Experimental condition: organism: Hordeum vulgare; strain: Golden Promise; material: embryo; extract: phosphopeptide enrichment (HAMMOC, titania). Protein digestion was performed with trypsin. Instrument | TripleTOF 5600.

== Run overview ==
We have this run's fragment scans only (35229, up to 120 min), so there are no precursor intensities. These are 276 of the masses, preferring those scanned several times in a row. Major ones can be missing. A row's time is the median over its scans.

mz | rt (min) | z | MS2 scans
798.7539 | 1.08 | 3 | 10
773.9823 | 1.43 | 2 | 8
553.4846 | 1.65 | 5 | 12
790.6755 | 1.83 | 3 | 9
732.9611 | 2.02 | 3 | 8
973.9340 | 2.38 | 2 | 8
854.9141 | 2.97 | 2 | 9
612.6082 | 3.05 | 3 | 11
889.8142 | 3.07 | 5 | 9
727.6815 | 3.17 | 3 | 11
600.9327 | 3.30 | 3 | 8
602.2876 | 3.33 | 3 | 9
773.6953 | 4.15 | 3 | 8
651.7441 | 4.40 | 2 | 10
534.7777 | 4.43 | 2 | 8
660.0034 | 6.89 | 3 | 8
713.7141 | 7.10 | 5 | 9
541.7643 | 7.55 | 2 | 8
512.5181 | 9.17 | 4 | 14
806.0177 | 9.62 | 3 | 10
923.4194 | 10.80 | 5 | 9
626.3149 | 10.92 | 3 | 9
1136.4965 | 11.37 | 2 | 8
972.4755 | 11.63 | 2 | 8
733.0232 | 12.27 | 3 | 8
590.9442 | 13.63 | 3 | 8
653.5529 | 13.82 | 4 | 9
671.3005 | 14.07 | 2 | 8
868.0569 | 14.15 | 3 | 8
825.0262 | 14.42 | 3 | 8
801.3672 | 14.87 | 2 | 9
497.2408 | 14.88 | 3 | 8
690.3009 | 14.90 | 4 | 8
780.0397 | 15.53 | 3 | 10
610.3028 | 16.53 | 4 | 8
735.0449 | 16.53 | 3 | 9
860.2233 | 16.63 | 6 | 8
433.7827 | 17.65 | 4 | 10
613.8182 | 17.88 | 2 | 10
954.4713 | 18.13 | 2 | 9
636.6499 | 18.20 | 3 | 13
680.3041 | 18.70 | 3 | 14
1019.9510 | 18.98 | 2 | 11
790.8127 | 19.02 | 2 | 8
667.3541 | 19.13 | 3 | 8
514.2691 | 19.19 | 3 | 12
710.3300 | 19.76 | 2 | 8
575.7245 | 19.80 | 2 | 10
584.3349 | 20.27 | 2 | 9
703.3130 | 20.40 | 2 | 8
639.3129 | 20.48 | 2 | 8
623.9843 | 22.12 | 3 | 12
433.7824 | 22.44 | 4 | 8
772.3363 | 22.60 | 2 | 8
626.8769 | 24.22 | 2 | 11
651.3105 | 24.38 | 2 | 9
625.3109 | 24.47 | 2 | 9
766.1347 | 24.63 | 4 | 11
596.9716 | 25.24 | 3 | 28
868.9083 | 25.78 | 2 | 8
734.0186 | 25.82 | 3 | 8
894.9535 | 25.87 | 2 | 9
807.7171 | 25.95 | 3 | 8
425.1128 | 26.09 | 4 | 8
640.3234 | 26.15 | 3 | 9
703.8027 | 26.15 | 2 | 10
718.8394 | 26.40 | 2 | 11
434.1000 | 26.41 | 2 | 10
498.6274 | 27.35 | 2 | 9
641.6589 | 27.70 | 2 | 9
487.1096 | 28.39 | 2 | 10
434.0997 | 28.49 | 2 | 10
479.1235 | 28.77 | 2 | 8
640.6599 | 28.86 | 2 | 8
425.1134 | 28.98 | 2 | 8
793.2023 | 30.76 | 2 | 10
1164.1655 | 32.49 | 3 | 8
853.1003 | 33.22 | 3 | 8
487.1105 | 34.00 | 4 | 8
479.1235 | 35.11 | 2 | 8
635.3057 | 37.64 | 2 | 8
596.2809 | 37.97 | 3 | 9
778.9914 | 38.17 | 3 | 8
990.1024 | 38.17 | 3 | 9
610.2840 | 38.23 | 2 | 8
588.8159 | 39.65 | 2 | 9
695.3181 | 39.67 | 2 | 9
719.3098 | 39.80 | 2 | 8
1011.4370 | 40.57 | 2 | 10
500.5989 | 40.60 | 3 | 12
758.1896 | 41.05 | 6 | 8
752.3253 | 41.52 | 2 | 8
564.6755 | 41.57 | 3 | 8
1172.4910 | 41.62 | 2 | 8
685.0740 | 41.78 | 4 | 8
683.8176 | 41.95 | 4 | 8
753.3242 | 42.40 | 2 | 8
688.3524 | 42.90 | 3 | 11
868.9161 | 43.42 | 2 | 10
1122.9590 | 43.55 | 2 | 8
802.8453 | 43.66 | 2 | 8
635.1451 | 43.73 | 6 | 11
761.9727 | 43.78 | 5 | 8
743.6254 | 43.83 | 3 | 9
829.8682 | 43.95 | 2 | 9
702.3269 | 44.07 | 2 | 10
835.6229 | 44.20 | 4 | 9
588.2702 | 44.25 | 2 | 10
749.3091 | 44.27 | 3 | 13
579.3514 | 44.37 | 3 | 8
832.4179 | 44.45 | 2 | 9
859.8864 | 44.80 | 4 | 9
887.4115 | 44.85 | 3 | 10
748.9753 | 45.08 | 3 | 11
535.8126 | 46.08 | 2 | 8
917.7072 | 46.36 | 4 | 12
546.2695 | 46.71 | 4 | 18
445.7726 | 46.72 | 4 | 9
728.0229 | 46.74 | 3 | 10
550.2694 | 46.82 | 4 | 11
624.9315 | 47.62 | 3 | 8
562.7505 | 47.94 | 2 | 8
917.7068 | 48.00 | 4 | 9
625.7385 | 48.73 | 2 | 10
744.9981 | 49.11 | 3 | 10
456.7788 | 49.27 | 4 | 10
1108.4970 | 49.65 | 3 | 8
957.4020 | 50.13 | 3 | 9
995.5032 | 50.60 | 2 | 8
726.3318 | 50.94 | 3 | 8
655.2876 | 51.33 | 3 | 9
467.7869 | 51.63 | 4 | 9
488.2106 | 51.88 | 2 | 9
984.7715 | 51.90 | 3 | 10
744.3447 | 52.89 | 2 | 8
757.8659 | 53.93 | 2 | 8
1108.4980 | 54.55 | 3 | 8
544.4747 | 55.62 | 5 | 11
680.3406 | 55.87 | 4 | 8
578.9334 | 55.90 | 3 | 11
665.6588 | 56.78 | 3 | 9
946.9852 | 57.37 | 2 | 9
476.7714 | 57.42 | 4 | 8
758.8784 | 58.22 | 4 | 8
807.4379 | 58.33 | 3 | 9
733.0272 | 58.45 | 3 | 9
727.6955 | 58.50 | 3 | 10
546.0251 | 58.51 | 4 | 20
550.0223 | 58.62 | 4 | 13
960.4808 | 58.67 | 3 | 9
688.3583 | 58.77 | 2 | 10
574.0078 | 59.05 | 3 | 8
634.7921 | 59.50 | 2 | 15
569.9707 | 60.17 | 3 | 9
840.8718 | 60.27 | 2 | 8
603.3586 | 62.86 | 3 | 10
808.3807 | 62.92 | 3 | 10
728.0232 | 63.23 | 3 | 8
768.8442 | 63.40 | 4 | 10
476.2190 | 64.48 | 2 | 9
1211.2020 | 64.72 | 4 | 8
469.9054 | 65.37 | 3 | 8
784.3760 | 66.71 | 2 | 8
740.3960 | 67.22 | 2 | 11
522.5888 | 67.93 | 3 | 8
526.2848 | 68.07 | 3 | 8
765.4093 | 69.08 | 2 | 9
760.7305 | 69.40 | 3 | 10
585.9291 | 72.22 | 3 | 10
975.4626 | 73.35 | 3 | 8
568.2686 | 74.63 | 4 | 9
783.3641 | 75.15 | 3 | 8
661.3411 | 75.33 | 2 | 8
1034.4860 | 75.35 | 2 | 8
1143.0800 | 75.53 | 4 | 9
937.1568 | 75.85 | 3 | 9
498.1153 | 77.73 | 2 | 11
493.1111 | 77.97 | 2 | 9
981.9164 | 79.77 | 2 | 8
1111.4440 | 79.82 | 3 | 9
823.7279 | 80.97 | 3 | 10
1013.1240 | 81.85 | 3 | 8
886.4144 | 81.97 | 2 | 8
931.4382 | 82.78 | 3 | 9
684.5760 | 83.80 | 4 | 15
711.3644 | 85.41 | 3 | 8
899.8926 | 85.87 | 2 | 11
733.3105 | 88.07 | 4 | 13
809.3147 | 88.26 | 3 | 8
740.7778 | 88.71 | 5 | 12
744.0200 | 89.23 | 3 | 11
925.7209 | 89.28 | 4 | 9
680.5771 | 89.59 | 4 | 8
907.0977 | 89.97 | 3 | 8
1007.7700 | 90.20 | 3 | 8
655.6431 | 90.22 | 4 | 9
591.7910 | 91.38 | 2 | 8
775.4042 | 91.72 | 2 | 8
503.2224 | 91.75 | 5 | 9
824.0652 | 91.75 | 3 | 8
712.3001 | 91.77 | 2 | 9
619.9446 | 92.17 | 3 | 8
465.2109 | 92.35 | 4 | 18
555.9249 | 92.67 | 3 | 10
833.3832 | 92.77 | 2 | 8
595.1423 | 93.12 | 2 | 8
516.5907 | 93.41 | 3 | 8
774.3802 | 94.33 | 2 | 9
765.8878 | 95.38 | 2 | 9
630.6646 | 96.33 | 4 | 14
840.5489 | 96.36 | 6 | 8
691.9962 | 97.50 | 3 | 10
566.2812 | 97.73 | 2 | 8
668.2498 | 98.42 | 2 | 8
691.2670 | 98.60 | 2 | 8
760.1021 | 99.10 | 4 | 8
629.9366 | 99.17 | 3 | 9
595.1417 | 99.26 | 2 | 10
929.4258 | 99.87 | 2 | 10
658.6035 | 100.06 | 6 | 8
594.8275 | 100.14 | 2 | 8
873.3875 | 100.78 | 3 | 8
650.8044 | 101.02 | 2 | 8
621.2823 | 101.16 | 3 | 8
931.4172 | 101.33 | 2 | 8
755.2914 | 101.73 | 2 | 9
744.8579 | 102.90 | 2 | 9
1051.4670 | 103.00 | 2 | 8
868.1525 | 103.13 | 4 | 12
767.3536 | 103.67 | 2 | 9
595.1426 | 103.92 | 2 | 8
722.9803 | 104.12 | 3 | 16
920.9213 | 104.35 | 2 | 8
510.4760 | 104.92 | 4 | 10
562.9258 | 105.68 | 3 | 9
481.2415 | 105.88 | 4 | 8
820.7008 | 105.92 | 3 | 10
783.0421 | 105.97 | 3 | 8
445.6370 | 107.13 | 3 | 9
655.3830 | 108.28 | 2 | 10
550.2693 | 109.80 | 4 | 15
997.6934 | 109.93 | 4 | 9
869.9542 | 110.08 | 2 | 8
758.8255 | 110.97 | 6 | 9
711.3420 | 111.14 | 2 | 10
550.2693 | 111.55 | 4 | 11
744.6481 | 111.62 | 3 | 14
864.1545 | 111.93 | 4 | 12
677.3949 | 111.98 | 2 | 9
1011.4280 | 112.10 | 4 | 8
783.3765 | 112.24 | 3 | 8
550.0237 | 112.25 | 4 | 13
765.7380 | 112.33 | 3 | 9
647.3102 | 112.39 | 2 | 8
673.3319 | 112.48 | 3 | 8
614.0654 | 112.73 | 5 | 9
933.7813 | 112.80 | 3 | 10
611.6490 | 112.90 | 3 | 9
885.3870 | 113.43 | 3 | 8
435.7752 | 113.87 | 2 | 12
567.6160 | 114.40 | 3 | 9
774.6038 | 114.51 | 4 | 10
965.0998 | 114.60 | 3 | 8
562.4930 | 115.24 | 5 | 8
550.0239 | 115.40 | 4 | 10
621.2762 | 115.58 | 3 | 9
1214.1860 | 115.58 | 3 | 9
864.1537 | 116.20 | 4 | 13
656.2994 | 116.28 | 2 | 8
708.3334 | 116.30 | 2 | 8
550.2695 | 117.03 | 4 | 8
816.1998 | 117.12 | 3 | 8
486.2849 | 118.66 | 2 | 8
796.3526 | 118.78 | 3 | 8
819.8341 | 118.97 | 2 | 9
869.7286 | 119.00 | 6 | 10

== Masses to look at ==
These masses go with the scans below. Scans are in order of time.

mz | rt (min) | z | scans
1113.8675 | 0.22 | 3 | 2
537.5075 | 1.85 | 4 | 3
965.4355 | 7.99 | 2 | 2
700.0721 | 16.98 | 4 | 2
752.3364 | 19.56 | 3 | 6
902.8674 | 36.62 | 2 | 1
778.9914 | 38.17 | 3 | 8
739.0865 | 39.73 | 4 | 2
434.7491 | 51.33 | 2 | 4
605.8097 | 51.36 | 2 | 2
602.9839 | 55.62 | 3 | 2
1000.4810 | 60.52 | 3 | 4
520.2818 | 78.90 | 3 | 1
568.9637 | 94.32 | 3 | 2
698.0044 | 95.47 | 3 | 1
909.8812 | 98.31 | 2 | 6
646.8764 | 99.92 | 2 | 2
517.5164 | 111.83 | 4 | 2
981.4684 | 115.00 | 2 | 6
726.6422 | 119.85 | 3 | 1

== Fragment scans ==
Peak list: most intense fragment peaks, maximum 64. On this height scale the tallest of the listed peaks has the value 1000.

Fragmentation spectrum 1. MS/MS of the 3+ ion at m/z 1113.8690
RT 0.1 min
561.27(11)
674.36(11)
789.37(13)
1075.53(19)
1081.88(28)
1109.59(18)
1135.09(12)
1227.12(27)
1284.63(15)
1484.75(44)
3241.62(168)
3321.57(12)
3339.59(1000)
What each peak is: 1484.75 [y(16)] | 1227.12 [y(26)(2+)] | 1284.63 [y(27)(2+)] | 561.27 [b(5)-98] | 674.36 [b(6)-98] | 789.37 [b(7)-98] | 3339.59 [precursor]
Match: S(ph)YTNLLDLANGNLSALDYGGSGGGGGGRPPRPR - 35%; SYT(ph)NLLDLANGNLSALDYGGSGGGGGGRPPRPR - 25%
Too few site-determining ions to place the modification firmly.

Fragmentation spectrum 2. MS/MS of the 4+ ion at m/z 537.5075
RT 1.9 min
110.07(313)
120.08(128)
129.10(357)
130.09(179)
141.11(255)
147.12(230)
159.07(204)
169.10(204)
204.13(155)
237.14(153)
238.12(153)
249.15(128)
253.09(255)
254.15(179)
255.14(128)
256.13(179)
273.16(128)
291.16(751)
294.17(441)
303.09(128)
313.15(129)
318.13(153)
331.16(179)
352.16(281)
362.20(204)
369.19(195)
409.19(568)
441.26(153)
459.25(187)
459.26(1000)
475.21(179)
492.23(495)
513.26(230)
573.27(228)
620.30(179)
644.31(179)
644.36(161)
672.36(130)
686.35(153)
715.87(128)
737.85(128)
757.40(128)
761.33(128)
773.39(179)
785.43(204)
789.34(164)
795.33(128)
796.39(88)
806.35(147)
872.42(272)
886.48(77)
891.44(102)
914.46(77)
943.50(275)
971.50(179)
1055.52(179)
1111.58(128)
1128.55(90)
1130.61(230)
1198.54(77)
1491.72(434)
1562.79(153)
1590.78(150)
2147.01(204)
What each peak is: 147.12 [y(1)] | 204.13 [y(2)] | 291.16 [y(3)] | 362.20 [y(4)] | 459.26 [y(5)] | 1130.61 [y(11)] | 294.17 [b(2)] | 409.19 [b(3)] | 795.33 [b(13)(2+)] | 130.09 [y(1)-17] | 273.16 [y(3)-18] | 492.23 [b(4)-98] | 620.30 [b(5)-98] | 806.35 [b(7)-98] | 644.31 [b(11)-98(2+)] | 1491.72 [b(13)-98] | 1590.78 [b(14)-98] | 2147.01 [precursor] | 238.12 [PAS-18 internal] | 253.09 [HD internal] | 256.13 [PAS internal] | 313.15 [PASG internal] | 369.19 [PRD internal] | 110.07 [imm H]
Match: RHDT(ph)QGELPRDFGVPASGK - 99%

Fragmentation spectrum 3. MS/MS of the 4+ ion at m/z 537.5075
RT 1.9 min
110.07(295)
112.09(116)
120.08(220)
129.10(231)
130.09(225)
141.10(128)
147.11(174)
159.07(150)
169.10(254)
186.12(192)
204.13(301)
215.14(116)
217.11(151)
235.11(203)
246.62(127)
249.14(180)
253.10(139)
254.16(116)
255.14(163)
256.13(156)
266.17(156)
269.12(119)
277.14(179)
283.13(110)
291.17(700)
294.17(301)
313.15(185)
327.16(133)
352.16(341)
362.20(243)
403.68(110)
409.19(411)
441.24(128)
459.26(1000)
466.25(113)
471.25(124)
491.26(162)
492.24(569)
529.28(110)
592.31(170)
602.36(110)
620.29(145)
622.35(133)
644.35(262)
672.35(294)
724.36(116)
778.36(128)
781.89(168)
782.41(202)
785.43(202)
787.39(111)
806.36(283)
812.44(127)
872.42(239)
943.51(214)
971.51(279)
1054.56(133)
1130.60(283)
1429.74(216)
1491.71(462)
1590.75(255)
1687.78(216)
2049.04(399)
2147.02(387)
Same precursor as scan 2 and at about the same time. Shared peaks include scan 2's b(2), b(3), y(1), y(2), y(3), y(4), y(5) and y(11).
What each peak is: 147.11 [y(1)] | 204.13 [y(2)] | 291.17 [y(3)] | 362.20 [y(4)] | 459.26 [y(5)] | 1130.60 [y(11)] | 622.35 [y(12)(2+)] | 1429.74 [y(14)] | 294.17 [b(2)] | 409.19 [b(3)] | 129.10 [y(1)-18] | 130.09 [y(1)-17] | 186.12 [y(2)-18] | 441.24 [y(5)-18] | 277.14 [b(2)-17] | 492.24 [b(4)-98] | 246.62 [b(4)-98(2+)] | 620.29 [b(5)-98] | 806.36 [b(7)-98] | 403.68 [b(7)-98(2+)] | 1491.71 [b(13)-98] | 1590.75 [b(14)-98] | 266.17 [a(2)] | 169.10 [PA internal] | 254.16 [PR internal] | 256.13 [PAS internal] | 672.35 [PRDFGV internal] | 110.07 [imm H] | 120.08 [imm F]
Match: RHDT(ph)QGELPRDFGVPASGK - 99%

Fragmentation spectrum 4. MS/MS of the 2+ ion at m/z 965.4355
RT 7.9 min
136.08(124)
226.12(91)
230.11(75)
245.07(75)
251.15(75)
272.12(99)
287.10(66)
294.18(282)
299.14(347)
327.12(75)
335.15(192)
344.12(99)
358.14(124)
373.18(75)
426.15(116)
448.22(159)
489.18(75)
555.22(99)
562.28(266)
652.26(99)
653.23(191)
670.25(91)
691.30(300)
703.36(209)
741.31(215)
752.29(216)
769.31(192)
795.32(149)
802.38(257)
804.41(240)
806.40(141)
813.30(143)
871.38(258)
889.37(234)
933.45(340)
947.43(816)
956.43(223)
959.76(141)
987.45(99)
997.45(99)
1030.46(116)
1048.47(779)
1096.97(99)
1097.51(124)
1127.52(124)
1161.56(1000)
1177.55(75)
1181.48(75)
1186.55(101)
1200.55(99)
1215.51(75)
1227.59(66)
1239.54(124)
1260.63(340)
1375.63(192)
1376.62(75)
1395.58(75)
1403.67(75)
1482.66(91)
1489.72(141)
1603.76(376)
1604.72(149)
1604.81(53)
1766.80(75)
What each peak is: 335.15 [y(2)] | 562.28 [y(4)] | 804.41 [y(6)] | 933.45 [y(7)] | 1048.47 [y(8)] | 1161.56 [y(9)] | 1260.63 [y(10)] | 1375.63 [y(11)] | 1489.72 [y(12)] | 1603.76 [y(14)] | 802.38 [y(14)(2+)] | 1766.80 [y(15)] | 555.22 [b(5)] | 670.25 [b(6)] | 769.31 [b(7)] | 1239.54 [b(11)] | 1482.66 [b(13)] | 1030.46 [y(8)-18] | 752.29 [b(7)-17] | 299.14 [a(2)] | 956.43 [precursor-18(2+)] | 287.10 [GND internal] | 136.08 [imm Y]
Match: YYGGNDVIDEIENLC(cam)R - 99%

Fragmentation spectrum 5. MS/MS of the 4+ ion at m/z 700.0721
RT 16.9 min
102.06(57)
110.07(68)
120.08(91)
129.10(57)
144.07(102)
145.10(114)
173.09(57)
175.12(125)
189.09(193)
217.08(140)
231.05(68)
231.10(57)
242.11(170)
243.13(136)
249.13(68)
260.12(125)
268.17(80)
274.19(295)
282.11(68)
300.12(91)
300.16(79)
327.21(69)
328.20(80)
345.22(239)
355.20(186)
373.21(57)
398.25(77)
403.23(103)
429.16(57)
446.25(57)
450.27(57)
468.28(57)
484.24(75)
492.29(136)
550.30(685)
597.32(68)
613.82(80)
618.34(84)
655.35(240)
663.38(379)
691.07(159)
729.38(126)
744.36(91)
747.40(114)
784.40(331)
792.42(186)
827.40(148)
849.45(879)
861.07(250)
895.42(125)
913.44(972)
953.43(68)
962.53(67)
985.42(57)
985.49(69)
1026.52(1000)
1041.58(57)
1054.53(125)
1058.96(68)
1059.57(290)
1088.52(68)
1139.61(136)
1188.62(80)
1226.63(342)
What each peak is: none
Match: unidentified

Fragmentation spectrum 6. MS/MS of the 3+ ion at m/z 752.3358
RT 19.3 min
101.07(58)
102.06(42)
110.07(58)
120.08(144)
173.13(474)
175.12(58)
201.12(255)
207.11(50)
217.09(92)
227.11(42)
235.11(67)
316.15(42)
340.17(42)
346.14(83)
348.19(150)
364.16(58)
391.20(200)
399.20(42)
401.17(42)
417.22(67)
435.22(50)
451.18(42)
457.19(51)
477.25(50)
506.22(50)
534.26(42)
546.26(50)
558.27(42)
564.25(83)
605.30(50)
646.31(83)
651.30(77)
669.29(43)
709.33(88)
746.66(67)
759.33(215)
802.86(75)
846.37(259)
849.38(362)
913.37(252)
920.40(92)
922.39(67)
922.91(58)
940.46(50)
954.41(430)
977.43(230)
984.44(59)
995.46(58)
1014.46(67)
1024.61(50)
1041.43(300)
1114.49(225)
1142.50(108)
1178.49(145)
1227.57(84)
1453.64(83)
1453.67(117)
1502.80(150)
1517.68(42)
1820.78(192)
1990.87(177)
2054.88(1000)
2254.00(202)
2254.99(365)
What each peak is: 175.12 [y(1)] | 391.20 [y(3)] | 506.22 [y(4)] | 669.29 [y(5)] | 913.37 [y(7)] | 457.19 [y(7)(2+)] | 1041.43 [y(9)] | 1178.49 [y(10)] | 1517.68 [y(13)] | 759.33 [y(13)(2+)] | 802.86 [y(14)(2+)] | 846.37 [y(15)(2+)] | 1820.78 [y(16)] | 954.41 [y(17)(2+)] | 2054.88 [y(18)] | 201.12 [b(2)] | 348.19 [b(3)] | 435.22 [b(4)] | 651.30 [b(6)] | 849.38 [y(7)-64] | 977.43 [y(9)-64] | 1114.49 [y(10)-64] | 1227.57 [y(11)-64] | 1453.67 [y(13)-64] | 1990.87 [y(18)-64] | 546.26 [b(5)-18] | 173.13 [a(2)] | 746.66 [precursor-17(3+)] | 2254.99 [precursor] | 207.11 [FS-28 internal] | 235.11 [FS internal] | 401.17 [ESSP internal] | 451.18 [FSES internal] | 110.07 [imm H] | 120.08 [imm F]
Match: TVFSESSPELHGAPM(ox)YDSER - 99%

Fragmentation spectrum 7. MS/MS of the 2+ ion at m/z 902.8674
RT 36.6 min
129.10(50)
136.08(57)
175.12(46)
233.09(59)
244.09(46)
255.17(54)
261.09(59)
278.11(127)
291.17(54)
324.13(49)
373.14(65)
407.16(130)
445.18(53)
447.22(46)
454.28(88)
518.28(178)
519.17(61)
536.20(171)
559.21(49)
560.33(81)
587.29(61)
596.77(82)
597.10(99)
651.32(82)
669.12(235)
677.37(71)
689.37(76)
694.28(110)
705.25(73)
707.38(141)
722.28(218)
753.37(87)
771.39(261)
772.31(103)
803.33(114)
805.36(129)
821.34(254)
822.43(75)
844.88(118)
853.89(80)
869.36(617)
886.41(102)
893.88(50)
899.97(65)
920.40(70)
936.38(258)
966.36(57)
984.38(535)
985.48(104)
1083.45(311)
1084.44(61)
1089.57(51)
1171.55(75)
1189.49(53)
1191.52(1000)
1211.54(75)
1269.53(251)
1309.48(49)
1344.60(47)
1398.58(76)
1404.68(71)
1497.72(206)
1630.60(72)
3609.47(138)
What each peak is: 175.12 [y(1)] | 518.28 [y(4)] | 772.31 [y(6)] | 869.36 [y(7)] | 984.38 [y(8)] | 1083.45 [y(9)] | 1269.53 [y(10)] | 1398.58 [y(11)] | 278.11 [b(2)] | 407.16 [b(3)] | 536.20 [b(4)] | 722.28 [b(5)] | 821.34 [b(6)] | 936.38 [b(7)] | 1630.60 [b(13)] | 587.29 [y(5)-98] | 771.39 [y(7)-98] | 805.36 [y(7)-64] | 886.41 [y(8)-98] | 966.36 [y(8)-18] | 985.48 [y(9)-98] | 1171.55 [y(10)-98] | 261.09 [b(2)-17] | 519.17 [b(4)-17] | 705.25 [b(5)-17] | 803.33 [b(6)-18] | 1189.49 [b(10)-98] | 694.28 [a(5)] | 244.09 [NE internal] | 373.14 [NEE internal] | 559.21 [NEEW internal]
Match: YNEEWVDPSS(ph)PM(ox)VR - 95%

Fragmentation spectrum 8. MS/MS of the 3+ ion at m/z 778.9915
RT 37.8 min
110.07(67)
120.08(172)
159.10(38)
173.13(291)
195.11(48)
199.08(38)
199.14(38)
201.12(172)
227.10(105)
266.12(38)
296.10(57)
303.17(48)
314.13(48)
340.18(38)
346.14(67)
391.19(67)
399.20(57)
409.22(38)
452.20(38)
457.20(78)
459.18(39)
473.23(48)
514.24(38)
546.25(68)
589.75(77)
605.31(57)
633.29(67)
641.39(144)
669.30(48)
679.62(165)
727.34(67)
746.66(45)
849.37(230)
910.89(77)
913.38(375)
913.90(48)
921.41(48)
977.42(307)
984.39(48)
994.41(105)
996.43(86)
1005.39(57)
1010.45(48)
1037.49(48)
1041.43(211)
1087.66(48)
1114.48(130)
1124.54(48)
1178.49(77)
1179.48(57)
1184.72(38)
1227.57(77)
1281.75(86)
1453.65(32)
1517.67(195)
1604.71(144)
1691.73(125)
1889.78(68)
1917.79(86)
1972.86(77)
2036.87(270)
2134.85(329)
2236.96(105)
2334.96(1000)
Relative to scan 6, this peptide measures about 79.97 Da heavier. Recurring here: scan 6's b(2), y(3), y(7), y(9), y(10) and y(13). Moved by the same mass: that scan's y(18) to 2134.85.
What each peak is: 391.19 [y(3)] | 913.38 [y(7)] | 1041.43 [y(9)] | 1178.49 [y(10)] | 589.75 [y(10)(2+)] | 1517.67 [y(13)] | 1604.71 [y(14)] | 1691.73 [y(15)] | 910.89 [y(16)(2+)] | 2134.85 [y(18)] | 201.12 [b(2)] | 1889.78 [y(17)-98] | 2036.87 [y(18)-98] | 546.25 [b(5)-98] | 633.29 [b(6)-98] | 173.13 [a(2)] | 2334.96 [precursor] | 227.10 [PE internal] | 266.12 [HGA internal] | 314.13 [SPE internal] | 605.31 [PELHGA internal] | 110.07 [imm H] | 120.08 [imm F]
Match: TVFS(ph)ESSPELHGAPM(ox)YDSER - 95%

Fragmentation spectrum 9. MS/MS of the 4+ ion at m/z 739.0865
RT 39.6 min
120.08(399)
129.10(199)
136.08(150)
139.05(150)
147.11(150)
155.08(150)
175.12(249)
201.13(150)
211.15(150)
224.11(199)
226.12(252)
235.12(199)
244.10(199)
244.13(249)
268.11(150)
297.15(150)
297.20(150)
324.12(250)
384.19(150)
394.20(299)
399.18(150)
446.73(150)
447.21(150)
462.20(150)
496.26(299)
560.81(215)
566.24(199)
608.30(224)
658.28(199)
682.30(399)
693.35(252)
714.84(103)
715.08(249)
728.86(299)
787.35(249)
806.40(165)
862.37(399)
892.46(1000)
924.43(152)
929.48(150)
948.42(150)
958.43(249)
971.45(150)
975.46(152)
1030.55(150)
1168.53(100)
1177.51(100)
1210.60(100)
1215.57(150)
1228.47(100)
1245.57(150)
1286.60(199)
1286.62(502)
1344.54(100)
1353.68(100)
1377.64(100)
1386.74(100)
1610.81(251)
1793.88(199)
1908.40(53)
What each peak is: 175.12 [y(1)] | 496.26 [y(4)] | 892.46 [y(8)] | 446.73 [y(8)(2+)] | 1215.57 [y(11)] | 608.30 [y(11)(2+)] | 1286.62 [y(12)] | 693.35 [y(13)(2+)] | 728.86 [y(14)(2+)] | 1610.81 [y(16)] | 244.10 [b(3)] | 1793.88 [y(18)-18] | 787.35 [b(8)-98] | 1245.57 [b(13)-98]
Match: AN(deam)GVS(ph)NNFGLSNSPGAVAGEHPLGEHPSR - 85%

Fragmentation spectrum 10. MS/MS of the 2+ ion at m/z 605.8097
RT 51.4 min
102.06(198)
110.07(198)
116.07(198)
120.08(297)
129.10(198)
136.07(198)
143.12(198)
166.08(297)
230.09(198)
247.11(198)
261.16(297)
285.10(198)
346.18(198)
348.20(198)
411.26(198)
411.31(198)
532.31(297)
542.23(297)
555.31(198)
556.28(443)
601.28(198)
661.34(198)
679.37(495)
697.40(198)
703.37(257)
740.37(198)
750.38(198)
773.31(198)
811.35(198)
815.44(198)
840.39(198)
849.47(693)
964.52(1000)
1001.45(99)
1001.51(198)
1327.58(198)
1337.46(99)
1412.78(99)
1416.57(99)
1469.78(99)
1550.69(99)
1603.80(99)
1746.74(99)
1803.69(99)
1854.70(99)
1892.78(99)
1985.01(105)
What each peak is: 261.16 [y(2)] | 532.31 [y(5)] | 679.37 [y(6)] | 849.47 [y(8)] | 964.52 [y(9)] | 556.28 [y(10)(2+)] | 129.10 [y(1)-18] | 120.08 [imm F]
Match: VM(ox)DGLFSLANK - 99%

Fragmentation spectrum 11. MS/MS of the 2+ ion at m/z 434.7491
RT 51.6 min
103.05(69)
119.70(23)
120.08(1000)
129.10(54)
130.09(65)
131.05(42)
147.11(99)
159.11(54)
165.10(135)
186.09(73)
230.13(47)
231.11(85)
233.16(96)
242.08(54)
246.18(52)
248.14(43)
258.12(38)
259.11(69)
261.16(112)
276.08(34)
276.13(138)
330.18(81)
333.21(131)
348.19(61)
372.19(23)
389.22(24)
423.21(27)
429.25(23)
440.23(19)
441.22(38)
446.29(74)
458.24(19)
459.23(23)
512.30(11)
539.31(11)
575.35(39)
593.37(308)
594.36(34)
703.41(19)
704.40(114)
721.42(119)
What each peak is: 147.11 [y(1)] | 246.18 [y(2)] | 333.21 [y(3)] | 446.29 [y(4)] | 593.37 [y(5)] | 721.42 [y(6)] | 276.13 [b(2)] | 423.21 [b(3)] | 129.10 [y(1)-18] | 130.09 [y(1)-17] | 575.35 [y(5)-18] | 703.41 [y(6)-18] | 704.40 [y(6)-17] | 258.12 [b(2)-18] | 259.11 [b(2)-17] | 248.14 [a(2)] | 233.16 [FL-28 internal] | 261.16 [FL internal] | 348.19 [FLS internal] | 120.08 [imm F]
Match: FQFLSVK - 99%

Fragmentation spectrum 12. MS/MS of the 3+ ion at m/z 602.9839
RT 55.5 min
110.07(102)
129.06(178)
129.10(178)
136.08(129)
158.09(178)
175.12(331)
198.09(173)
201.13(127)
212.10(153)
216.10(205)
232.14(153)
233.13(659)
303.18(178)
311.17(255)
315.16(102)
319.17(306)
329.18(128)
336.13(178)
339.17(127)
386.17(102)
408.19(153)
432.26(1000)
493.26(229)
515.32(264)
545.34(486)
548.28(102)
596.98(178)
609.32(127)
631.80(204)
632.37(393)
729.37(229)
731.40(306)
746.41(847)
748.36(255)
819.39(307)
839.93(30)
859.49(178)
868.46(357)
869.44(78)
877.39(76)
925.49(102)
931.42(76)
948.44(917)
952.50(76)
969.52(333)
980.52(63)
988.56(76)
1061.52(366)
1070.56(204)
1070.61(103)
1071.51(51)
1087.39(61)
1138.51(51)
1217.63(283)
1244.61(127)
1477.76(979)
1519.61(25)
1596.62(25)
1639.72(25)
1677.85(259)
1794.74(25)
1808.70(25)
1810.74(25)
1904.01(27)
What each peak is: 175.12 [y(1)] | 232.14 [y(2)] | 319.17 [y(3)] | 432.26 [y(4)] | 545.34 [y(5)] | 632.37 [y(6)] | 746.41 [y(7)] | 859.49 [y(8)] | 839.93 [y(15)(2+)] | 548.28 [b(4)] | 748.36 [b(6)] | 819.39 [b(7)] | 948.44 [b(8)] | 1061.52 [b(9)] | 631.80 [b(11)(2+)] | 158.09 [y(1)-17] | 931.42 [b(8)-17] | 1244.61 [b(11)-18] | 596.98 [precursor-18(3+)] | 315.16 [LNS internal]
Match: KYQQEAAELNSIISGR - 99%

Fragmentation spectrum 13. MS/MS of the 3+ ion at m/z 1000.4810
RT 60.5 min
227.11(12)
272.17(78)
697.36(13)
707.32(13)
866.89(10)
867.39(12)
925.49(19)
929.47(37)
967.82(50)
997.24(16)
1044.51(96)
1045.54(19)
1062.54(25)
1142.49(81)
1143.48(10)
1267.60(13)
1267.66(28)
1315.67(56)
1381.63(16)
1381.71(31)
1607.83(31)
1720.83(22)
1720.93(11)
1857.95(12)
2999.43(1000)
What each peak is: 272.17 [y(2)] | 1142.49 [y(10)] | 866.89 [y(15)(2+)] | 1267.66 [b(12)] | 1381.71 [b(13)] | 1607.83 [b(15)] | 1857.95 [b(17)] | 929.47 [b(17)(2+)] | 1044.51 [y(10)-98] | 697.36 [b(6)-18] | 1315.67 [b(25)-98(2+)] | 967.82 [precursor-98(3+)] | 2999.43 [precursor]
Match: LRESQTPLLGGDNPELHPSDFSGVT(ph)PR - 55%; LRESQTPLLGGDNPELHPSDFS(ph)GVTPR - 20%; LRESQTPLLGGDNPELHPS(ph)DFSGVTPR - 15%
Too few site-determining ions to place the modification firmly.

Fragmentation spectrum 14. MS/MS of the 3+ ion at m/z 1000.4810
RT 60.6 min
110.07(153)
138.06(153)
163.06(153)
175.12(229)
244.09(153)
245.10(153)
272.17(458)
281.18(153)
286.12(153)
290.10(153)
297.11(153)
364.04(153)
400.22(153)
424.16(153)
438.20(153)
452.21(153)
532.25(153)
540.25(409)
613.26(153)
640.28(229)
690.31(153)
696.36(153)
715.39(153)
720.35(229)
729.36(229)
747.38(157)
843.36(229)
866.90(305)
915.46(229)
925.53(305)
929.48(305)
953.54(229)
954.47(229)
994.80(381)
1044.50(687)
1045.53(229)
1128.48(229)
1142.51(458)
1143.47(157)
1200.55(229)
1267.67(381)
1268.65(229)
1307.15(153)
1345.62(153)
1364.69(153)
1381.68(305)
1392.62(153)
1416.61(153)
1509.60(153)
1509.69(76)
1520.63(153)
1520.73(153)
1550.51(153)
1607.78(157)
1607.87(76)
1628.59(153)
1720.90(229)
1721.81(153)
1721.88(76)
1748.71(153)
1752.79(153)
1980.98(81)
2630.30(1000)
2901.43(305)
What each peak is: 175.12 [y(1)] | 272.17 [y(2)] | 843.36 [y(7)] | 640.28 [y(11)(2+)] | 1392.62 [y(12)] | 866.90 [y(15)(2+)] | 1267.67 [b(12)] | 1381.68 [b(13)] | 1607.78 [b(15)] | 1720.90 [b(16)] | 929.48 [b(17)(2+)] | 1044.50 [y(10)-98] | 1520.73 [y(14)-98] | 1045.53 [y(20)-98(2+)] | 1364.69 [b(13)-17] | 2630.30 [b(25)-98] | 994.80 [precursor-17(3+)]
Match: LRESQTPLLGGDNPELHPSDFSGVT(ph)PR - 45%; LRESQTPLLGGDNPELHPS(ph)DFSGVTPR - 25%; LRESQTPLLGGDNPELHPSDFS(ph)GVTPR - 20%
Too few site-determining ions to place the modification firmly.

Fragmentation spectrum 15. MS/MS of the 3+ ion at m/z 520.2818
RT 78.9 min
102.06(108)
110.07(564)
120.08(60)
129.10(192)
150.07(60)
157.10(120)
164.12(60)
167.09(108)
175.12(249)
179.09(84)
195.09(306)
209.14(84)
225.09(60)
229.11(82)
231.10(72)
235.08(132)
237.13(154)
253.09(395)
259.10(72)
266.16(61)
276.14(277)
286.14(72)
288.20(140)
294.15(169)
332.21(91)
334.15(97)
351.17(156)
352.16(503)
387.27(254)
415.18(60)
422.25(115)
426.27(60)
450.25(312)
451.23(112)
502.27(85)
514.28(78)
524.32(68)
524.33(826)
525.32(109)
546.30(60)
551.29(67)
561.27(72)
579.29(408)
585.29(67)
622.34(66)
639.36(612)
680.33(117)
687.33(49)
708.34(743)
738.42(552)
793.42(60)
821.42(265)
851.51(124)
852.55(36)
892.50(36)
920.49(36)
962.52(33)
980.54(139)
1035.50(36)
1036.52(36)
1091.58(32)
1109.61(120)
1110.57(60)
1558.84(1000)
What each peak is: 175.12 [y(1)] | 288.20 [y(2)] | 387.27 [y(3)] | 524.33 [y(4)] | 639.36 [y(5)] | 738.42 [y(6)] | 851.51 [y(7)] | 426.27 [y(7)(2+)] | 980.54 [y(8)] | 1109.61 [y(9)] | 195.09 [b(2)] | 294.15 [b(3)] | 351.17 [b(4)] | 450.25 [b(5)] | 579.29 [b(6)] | 708.34 [b(7)] | 821.42 [b(8)] | 920.49 [b(9)] | 1035.50 [b(10)] | 1091.58 [y(9)-18] | 546.30 [y(9)-18(2+)] | 276.14 [b(3)-18] | 561.27 [b(6)-18] | 167.09 [a(2)] | 266.16 [a(3)] | 422.25 [a(5)] | 551.29 [a(6)] | 793.42 [a(8)] | 514.28 [precursor-18(3+)] | 1558.84 [precursor] | 209.14 [HV-28 internal] | 237.13 [HV internal] | 253.09 [DH internal] | 286.14 [GVE internal] | 352.16 [VDH internal] | 415.18 [GVEE internal] | 451.23 [VDHV internal] | 102.06 [imm E] | 110.07 [imm H]
Match: HGVGVEEIVDHVLR - 99%

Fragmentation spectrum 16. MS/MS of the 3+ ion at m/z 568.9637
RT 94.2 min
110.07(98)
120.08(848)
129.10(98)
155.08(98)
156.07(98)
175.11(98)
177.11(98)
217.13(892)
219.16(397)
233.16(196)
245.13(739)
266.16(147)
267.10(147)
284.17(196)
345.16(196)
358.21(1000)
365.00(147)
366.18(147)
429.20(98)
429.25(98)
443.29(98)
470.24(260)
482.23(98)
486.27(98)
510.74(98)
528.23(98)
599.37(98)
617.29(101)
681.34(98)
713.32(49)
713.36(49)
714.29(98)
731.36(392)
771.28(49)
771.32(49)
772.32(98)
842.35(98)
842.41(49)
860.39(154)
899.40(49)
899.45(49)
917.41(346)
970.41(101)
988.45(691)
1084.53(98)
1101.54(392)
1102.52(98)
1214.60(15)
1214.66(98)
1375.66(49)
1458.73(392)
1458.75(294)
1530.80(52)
What each peak is: 284.17 [y(2)] | 470.24 [y(4)] | 617.29 [y(5)] | 731.36 [y(7)] | 366.18 [y(7)(2+)] | 860.39 [y(8)] | 917.41 [y(9)] | 988.45 [y(10)] | 1101.54 [y(11)] | 1214.60 [y(12)] | 681.34 [y(13)(2+)] | 1458.73 [y(14)] | 129.10 [y(1)-18] | 266.16 [y(2)-18] | 899.40 [y(9)-18] | 358.21 [PFI internal] | 110.07 [imm H] | 120.08 [imm F]
Match: FVPFIIAGEGGFGEHK - 99%

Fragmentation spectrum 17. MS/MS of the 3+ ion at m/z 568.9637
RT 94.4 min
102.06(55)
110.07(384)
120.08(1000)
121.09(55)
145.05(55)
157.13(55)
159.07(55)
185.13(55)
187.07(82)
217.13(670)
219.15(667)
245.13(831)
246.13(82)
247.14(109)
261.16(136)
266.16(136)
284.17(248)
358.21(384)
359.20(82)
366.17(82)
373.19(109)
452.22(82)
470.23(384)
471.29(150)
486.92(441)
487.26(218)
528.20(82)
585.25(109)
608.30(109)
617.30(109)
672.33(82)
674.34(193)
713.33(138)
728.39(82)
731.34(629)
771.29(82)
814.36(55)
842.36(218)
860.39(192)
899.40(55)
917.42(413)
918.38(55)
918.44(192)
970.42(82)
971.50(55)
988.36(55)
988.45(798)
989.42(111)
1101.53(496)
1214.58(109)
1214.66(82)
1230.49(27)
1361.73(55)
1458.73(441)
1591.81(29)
Same precursor as scan 16 and at about the same time. Shared peaks include scan 16's y(5), y(7), y(7)(2+), y(8), y(9), y(10), y(11) and y(14).
What each peak is: 284.17 [y(2)] | 470.23 [y(4)] | 617.30 [y(5)] | 731.34 [y(7)] | 366.17 [y(7)(2+)] | 860.39 [y(8)] | 917.42 [y(9)] | 988.45 [y(10)] | 1101.53 [y(11)] | 1458.73 [y(14)] | 486.92 [y(14)(3+)] | 247.14 [b(2)] | 266.16 [y(2)-18] | 713.33 [y(7)-18] | 899.40 [y(9)-18] | 219.15 [a(2)] | 157.13 [IA-28 internal] | 159.07 [GE-28 internal] | 185.13 [IA internal] | 187.07 [GE internal] | 217.13 [PF-28 internal] | 245.13 [PF internal] | 261.16 [FI internal] | 358.21 [PFI internal] | 110.07 [imm H] | 120.08 [imm F]
Match: FVPFIIAGEGGFGEHK - 99%

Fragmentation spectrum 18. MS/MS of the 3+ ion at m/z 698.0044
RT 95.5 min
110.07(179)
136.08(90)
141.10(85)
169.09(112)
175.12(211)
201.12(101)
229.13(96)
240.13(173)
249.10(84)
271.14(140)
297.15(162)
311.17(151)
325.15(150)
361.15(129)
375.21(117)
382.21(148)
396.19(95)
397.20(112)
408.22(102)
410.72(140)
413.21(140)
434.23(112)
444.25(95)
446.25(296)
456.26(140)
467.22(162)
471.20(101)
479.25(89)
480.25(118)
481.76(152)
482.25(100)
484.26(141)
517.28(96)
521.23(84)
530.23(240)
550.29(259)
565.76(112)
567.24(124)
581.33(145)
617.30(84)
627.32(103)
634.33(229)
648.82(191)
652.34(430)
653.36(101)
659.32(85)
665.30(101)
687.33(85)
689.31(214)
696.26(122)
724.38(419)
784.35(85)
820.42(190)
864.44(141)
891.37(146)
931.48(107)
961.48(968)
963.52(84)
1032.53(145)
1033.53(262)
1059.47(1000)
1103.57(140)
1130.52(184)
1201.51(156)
What each peak is: 175.12 [y(1)] | 456.26 [y(4)] | 627.32 [y(7)] | 724.38 [y(8)] | 891.37 [y(9)] | 1059.47 [y(11)] | 530.23 [y(11)(2+)] | 1130.52 [y(12)] | 565.76 [y(12)(2+)] | 1201.51 [y(13)] | 271.14 [b(3)] | 413.21 [b(5)] | 484.26 [b(6)] | 652.34 [b(8)] | 820.42 [b(10)] | 1033.53 [b(13)] | 397.20 [y(9)-98(2+)] | 864.44 [y(10)-98] | 961.48 [y(11)-98] | 521.23 [y(11)-18(2+)] | 1032.53 [y(12)-98] | 1103.57 [y(13)-98] | 325.15 [b(4)-17] | 396.19 [b(5)-17] | 467.22 [b(6)-17] | 634.33 [b(8)-18] | 240.13 [AAP internal] | 382.21 [PAAAA internal] | 408.22 [PAPAA internal]
Match: QAAAAAPAPAAAAPAS(ph)PGGGPSPR - 99%

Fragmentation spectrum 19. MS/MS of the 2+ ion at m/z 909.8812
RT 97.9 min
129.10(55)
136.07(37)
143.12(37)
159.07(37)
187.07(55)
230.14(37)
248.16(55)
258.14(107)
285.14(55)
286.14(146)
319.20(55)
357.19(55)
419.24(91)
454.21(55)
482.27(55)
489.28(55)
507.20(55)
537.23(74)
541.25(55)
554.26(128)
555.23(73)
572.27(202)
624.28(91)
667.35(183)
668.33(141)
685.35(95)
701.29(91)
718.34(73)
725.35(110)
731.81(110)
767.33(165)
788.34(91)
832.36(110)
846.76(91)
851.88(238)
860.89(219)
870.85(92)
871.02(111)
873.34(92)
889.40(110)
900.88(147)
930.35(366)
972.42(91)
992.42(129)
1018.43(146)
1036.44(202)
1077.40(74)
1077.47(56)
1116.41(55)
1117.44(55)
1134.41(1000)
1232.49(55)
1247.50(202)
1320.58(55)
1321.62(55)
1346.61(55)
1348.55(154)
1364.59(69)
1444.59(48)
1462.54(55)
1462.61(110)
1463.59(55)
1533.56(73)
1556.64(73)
What each peak is: 248.16 [y(2)] | 319.20 [y(3)] | 701.29 [y(6)] | 873.34 [y(8)] | 930.35 [y(9)] | 1077.40 [y(10)] | 1134.41 [y(11)] | 1247.50 [y(12)] | 1348.55 [y(13)] | 1462.61 [y(14)] | 731.81 [y(14)(2+)] | 767.33 [y(15)(2+)] | 187.07 [b(2)] | 286.14 [b(3)] | 572.27 [b(6)] | 685.35 [b(7)] | 889.40 [b(9)] | 129.10 [y(1)-18] | 489.28 [y(5)-98] | 718.34 [y(7)-98] | 832.36 [y(9)-98] | 1036.44 [y(11)-98] | 1116.41 [y(11)-18] | 1364.59 [y(14)-98] | 1444.59 [y(14)-18] | 554.26 [b(6)-18] | 667.35 [b(7)-18] | 668.33 [b(7)-17] | 725.35 [b(8)-17] | 258.14 [a(3)] | 860.89 [precursor-98(2+)] | 900.88 [precursor-18(2+)]
Match: DAVANTLGM(ox)GGDNTS(ph)ATK - 70%; DAVANTLGM(ox)GGDNT(ph)SATK - 30%
Too few site-determining ions to place the modification firmly.

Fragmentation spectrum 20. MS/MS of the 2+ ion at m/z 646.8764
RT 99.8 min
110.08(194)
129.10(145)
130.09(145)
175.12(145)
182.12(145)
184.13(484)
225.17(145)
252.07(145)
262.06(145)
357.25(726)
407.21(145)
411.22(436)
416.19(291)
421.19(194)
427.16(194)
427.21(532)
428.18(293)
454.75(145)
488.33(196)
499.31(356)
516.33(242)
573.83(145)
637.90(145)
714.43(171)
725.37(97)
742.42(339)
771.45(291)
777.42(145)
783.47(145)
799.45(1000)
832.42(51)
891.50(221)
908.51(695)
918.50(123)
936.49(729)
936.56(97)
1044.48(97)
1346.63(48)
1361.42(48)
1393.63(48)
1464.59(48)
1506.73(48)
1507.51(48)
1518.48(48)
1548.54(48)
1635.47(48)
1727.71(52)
What each peak is: 357.25 [y(3)] | 777.42 [y(7)] | 516.33 [b(4)] | 742.42 [b(6)] | 799.45 [b(7)] | 936.49 [b(8)] | 573.83 [b(10)(2+)] | 918.50 [b(8)-18] | 488.33 [a(4)] | 714.43 [a(6)] | 771.45 [a(7)] | 908.51 [a(8)]
Match: RIFVPEGHPLK - 98%

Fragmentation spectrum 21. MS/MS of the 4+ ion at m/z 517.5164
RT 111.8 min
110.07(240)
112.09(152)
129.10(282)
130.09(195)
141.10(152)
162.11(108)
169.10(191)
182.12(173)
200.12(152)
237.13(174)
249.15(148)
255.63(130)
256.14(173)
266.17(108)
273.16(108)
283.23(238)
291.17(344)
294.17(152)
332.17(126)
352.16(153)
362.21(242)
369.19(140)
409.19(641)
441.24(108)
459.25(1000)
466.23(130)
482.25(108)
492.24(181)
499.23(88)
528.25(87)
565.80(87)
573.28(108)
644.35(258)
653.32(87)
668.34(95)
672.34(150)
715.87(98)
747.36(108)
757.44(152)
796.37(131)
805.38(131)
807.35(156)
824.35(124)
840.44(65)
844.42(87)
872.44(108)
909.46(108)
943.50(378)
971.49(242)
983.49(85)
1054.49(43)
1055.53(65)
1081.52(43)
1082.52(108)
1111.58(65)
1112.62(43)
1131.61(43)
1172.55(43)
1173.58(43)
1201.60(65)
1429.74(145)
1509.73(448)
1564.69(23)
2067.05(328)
Against scan 2, the neutral mass is about 79.96 Da lighter. Recurring here: scan 2's b(2), b(3), y(3), y(4) and y(5).
What each peak is: 291.17 [y(3)] | 362.21 [y(4)] | 459.25 [y(5)] | 565.80 [y(11)(2+)] | 1429.74 [y(14)] | 294.17 [b(2)] | 409.19 [b(3)] | 255.63 [b(4)(2+)] | 824.35 [b(7)] | 653.32 [b(11)(2+)] | 1509.73 [b(13)] | 129.10 [y(1)-18] | 130.09 [y(1)-17] | 273.16 [y(3)-18] | 441.24 [y(5)-18] | 807.35 [b(7)-17] | 1173.58 [b(10)-17] | 796.37 [b(14)-17(2+)] | 844.42 [b(15)-18(2+)] | 266.17 [a(2)] | 141.10 [PA-28 internal] | 169.10 [PA internal] | 369.19 [PRD internal] | 573.28 [PRDFG internal] | 672.34 [PRDFGV internal] | 110.07 [imm H] | 112.09 [imm R-17]
Match: RHDTQGELPRDFGVPASGK - 99%

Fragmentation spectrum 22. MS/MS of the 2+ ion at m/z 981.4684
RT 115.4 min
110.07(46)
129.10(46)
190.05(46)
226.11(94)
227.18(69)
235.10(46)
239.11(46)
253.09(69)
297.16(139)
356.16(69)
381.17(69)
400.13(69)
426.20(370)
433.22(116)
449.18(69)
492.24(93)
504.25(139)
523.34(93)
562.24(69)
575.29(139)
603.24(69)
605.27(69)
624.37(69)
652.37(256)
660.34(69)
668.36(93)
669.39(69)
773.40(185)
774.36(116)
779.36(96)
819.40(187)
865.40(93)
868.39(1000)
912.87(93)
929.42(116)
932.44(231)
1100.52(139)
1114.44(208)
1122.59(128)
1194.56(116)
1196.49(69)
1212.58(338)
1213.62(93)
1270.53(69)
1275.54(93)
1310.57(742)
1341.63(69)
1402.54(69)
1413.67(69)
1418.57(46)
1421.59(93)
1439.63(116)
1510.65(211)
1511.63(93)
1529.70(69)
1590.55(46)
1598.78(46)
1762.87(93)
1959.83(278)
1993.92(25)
What each peak is: 504.25 [y(5)] | 575.29 [y(6)] | 773.40 [y(8)] | 1114.44 [y(11)] | 1310.57 [y(13)] | 1439.63 [y(14)] | 1510.65 [y(15)] | 868.39 [y(17)(2+)] | 652.37 [b(6)] | 1529.70 [b(15)] | 1196.49 [y(12)-17] | 1212.58 [y(13)-98] | 1341.63 [y(14)-98] | 1421.59 [y(14)-18] | 819.40 [y(17)-98(2+)] | 624.37 [a(6)] | 426.20 [PQAE internal]
Match: ILPQAEPVSSS(ph)PTAASGNR - 70%; ILPQAEPVS(ph)SSPTAASGNR - 15%; ILPQAEPVSS(ph)SPTAASGNR - 10%
Too few site-determining ions to place the modification firmly.

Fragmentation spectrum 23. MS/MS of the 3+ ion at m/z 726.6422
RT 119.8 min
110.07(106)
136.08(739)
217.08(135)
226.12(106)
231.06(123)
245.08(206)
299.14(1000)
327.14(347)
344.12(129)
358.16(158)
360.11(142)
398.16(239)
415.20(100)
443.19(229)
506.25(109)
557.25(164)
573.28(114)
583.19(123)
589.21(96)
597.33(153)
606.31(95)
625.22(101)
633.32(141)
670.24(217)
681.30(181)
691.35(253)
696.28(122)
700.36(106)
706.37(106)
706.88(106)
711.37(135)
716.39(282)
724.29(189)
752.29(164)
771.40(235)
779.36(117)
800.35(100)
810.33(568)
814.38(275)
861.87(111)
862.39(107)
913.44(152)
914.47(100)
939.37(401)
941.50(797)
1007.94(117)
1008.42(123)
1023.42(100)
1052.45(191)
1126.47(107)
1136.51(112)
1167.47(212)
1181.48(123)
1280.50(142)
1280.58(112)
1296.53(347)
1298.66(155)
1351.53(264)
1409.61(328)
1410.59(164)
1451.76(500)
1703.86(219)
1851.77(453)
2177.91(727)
Relative to scan 4, the neutral mass is about 248.05 Da heavier. Shared peaks include that scan's b(6). Moved by the same mass: scan 4's y(2) to 583.19, y(4) to 810.33, y(6) to 1052.45, y(7) to 1181.48, y(8) to 1296.53.
What each peak is: 583.19 [y(2)] | 696.28 [y(3)] | 810.33 [y(4)] | 939.37 [y(5)] | 1052.45 [y(6)] | 1181.48 [y(7)] | 1296.53 [y(8)] | 1409.61 [y(9)] | 1851.77 [y(14)] | 1007.94 [y(15)(2+)] | 327.14 [b(2)] | 670.24 [b(6)] | 1126.47 [b(10)] | 752.29 [b(7)-17] | 299.14 [a(2)] | 2177.91 [precursor] | 344.12 [GGND internal] | 358.16 [IDE internal] | 136.08 [imm Y]
Match: YYGGNDVIDEIENLC(gsh)R - 90%

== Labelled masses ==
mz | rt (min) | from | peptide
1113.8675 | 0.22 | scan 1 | S(ph)YTNLLDLANGNLSALDYGGSGGGGGGRPPRPR (only a guess)
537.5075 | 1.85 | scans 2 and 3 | RHDT(ph)QGELPRDFGVPASGK
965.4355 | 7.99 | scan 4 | YYGGNDVIDEIENLC(cam)R
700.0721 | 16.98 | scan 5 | unassigned
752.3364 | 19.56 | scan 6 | TVFSESSPELHGAPM(ox)YDSER
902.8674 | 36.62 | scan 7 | YNEEWVDPSS(ph)PM(ox)VR
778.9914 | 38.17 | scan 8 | TVFS(ph)ESSPELHGAPM(ox)YDSER
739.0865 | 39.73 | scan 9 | AN(deam)GVS(ph)NNFGLSNSPGAVAGEHPLGEHPSR
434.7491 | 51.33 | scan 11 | FQFLSVK
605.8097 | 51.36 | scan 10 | VM(ox)DGLFSLANK
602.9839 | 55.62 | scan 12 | KYQQEAAELNSIISGR
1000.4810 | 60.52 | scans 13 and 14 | LRESQTPLLGGDNPELHPSDFSGVT(ph)PR (site uncertain)
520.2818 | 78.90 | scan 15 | HGVGVEEIVDHVLR
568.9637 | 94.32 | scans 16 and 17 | FVPFIIAGEGGFGEHK
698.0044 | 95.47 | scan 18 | QAAAAAPAPAAAAPAS(ph)PGGGPSPR
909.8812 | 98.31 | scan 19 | DAVANTLGM(ox)GGDNTS(ph)ATK (site uncertain)
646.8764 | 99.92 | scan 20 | RIFVPEGHPLK
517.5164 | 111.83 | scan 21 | RHDTQGELPRDFGVPASGK
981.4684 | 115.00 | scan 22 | ILPQAEPVSSS(ph)PTAASGNR (site uncertain)
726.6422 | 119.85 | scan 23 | YYGGNDVIDEIENLC(gsh)R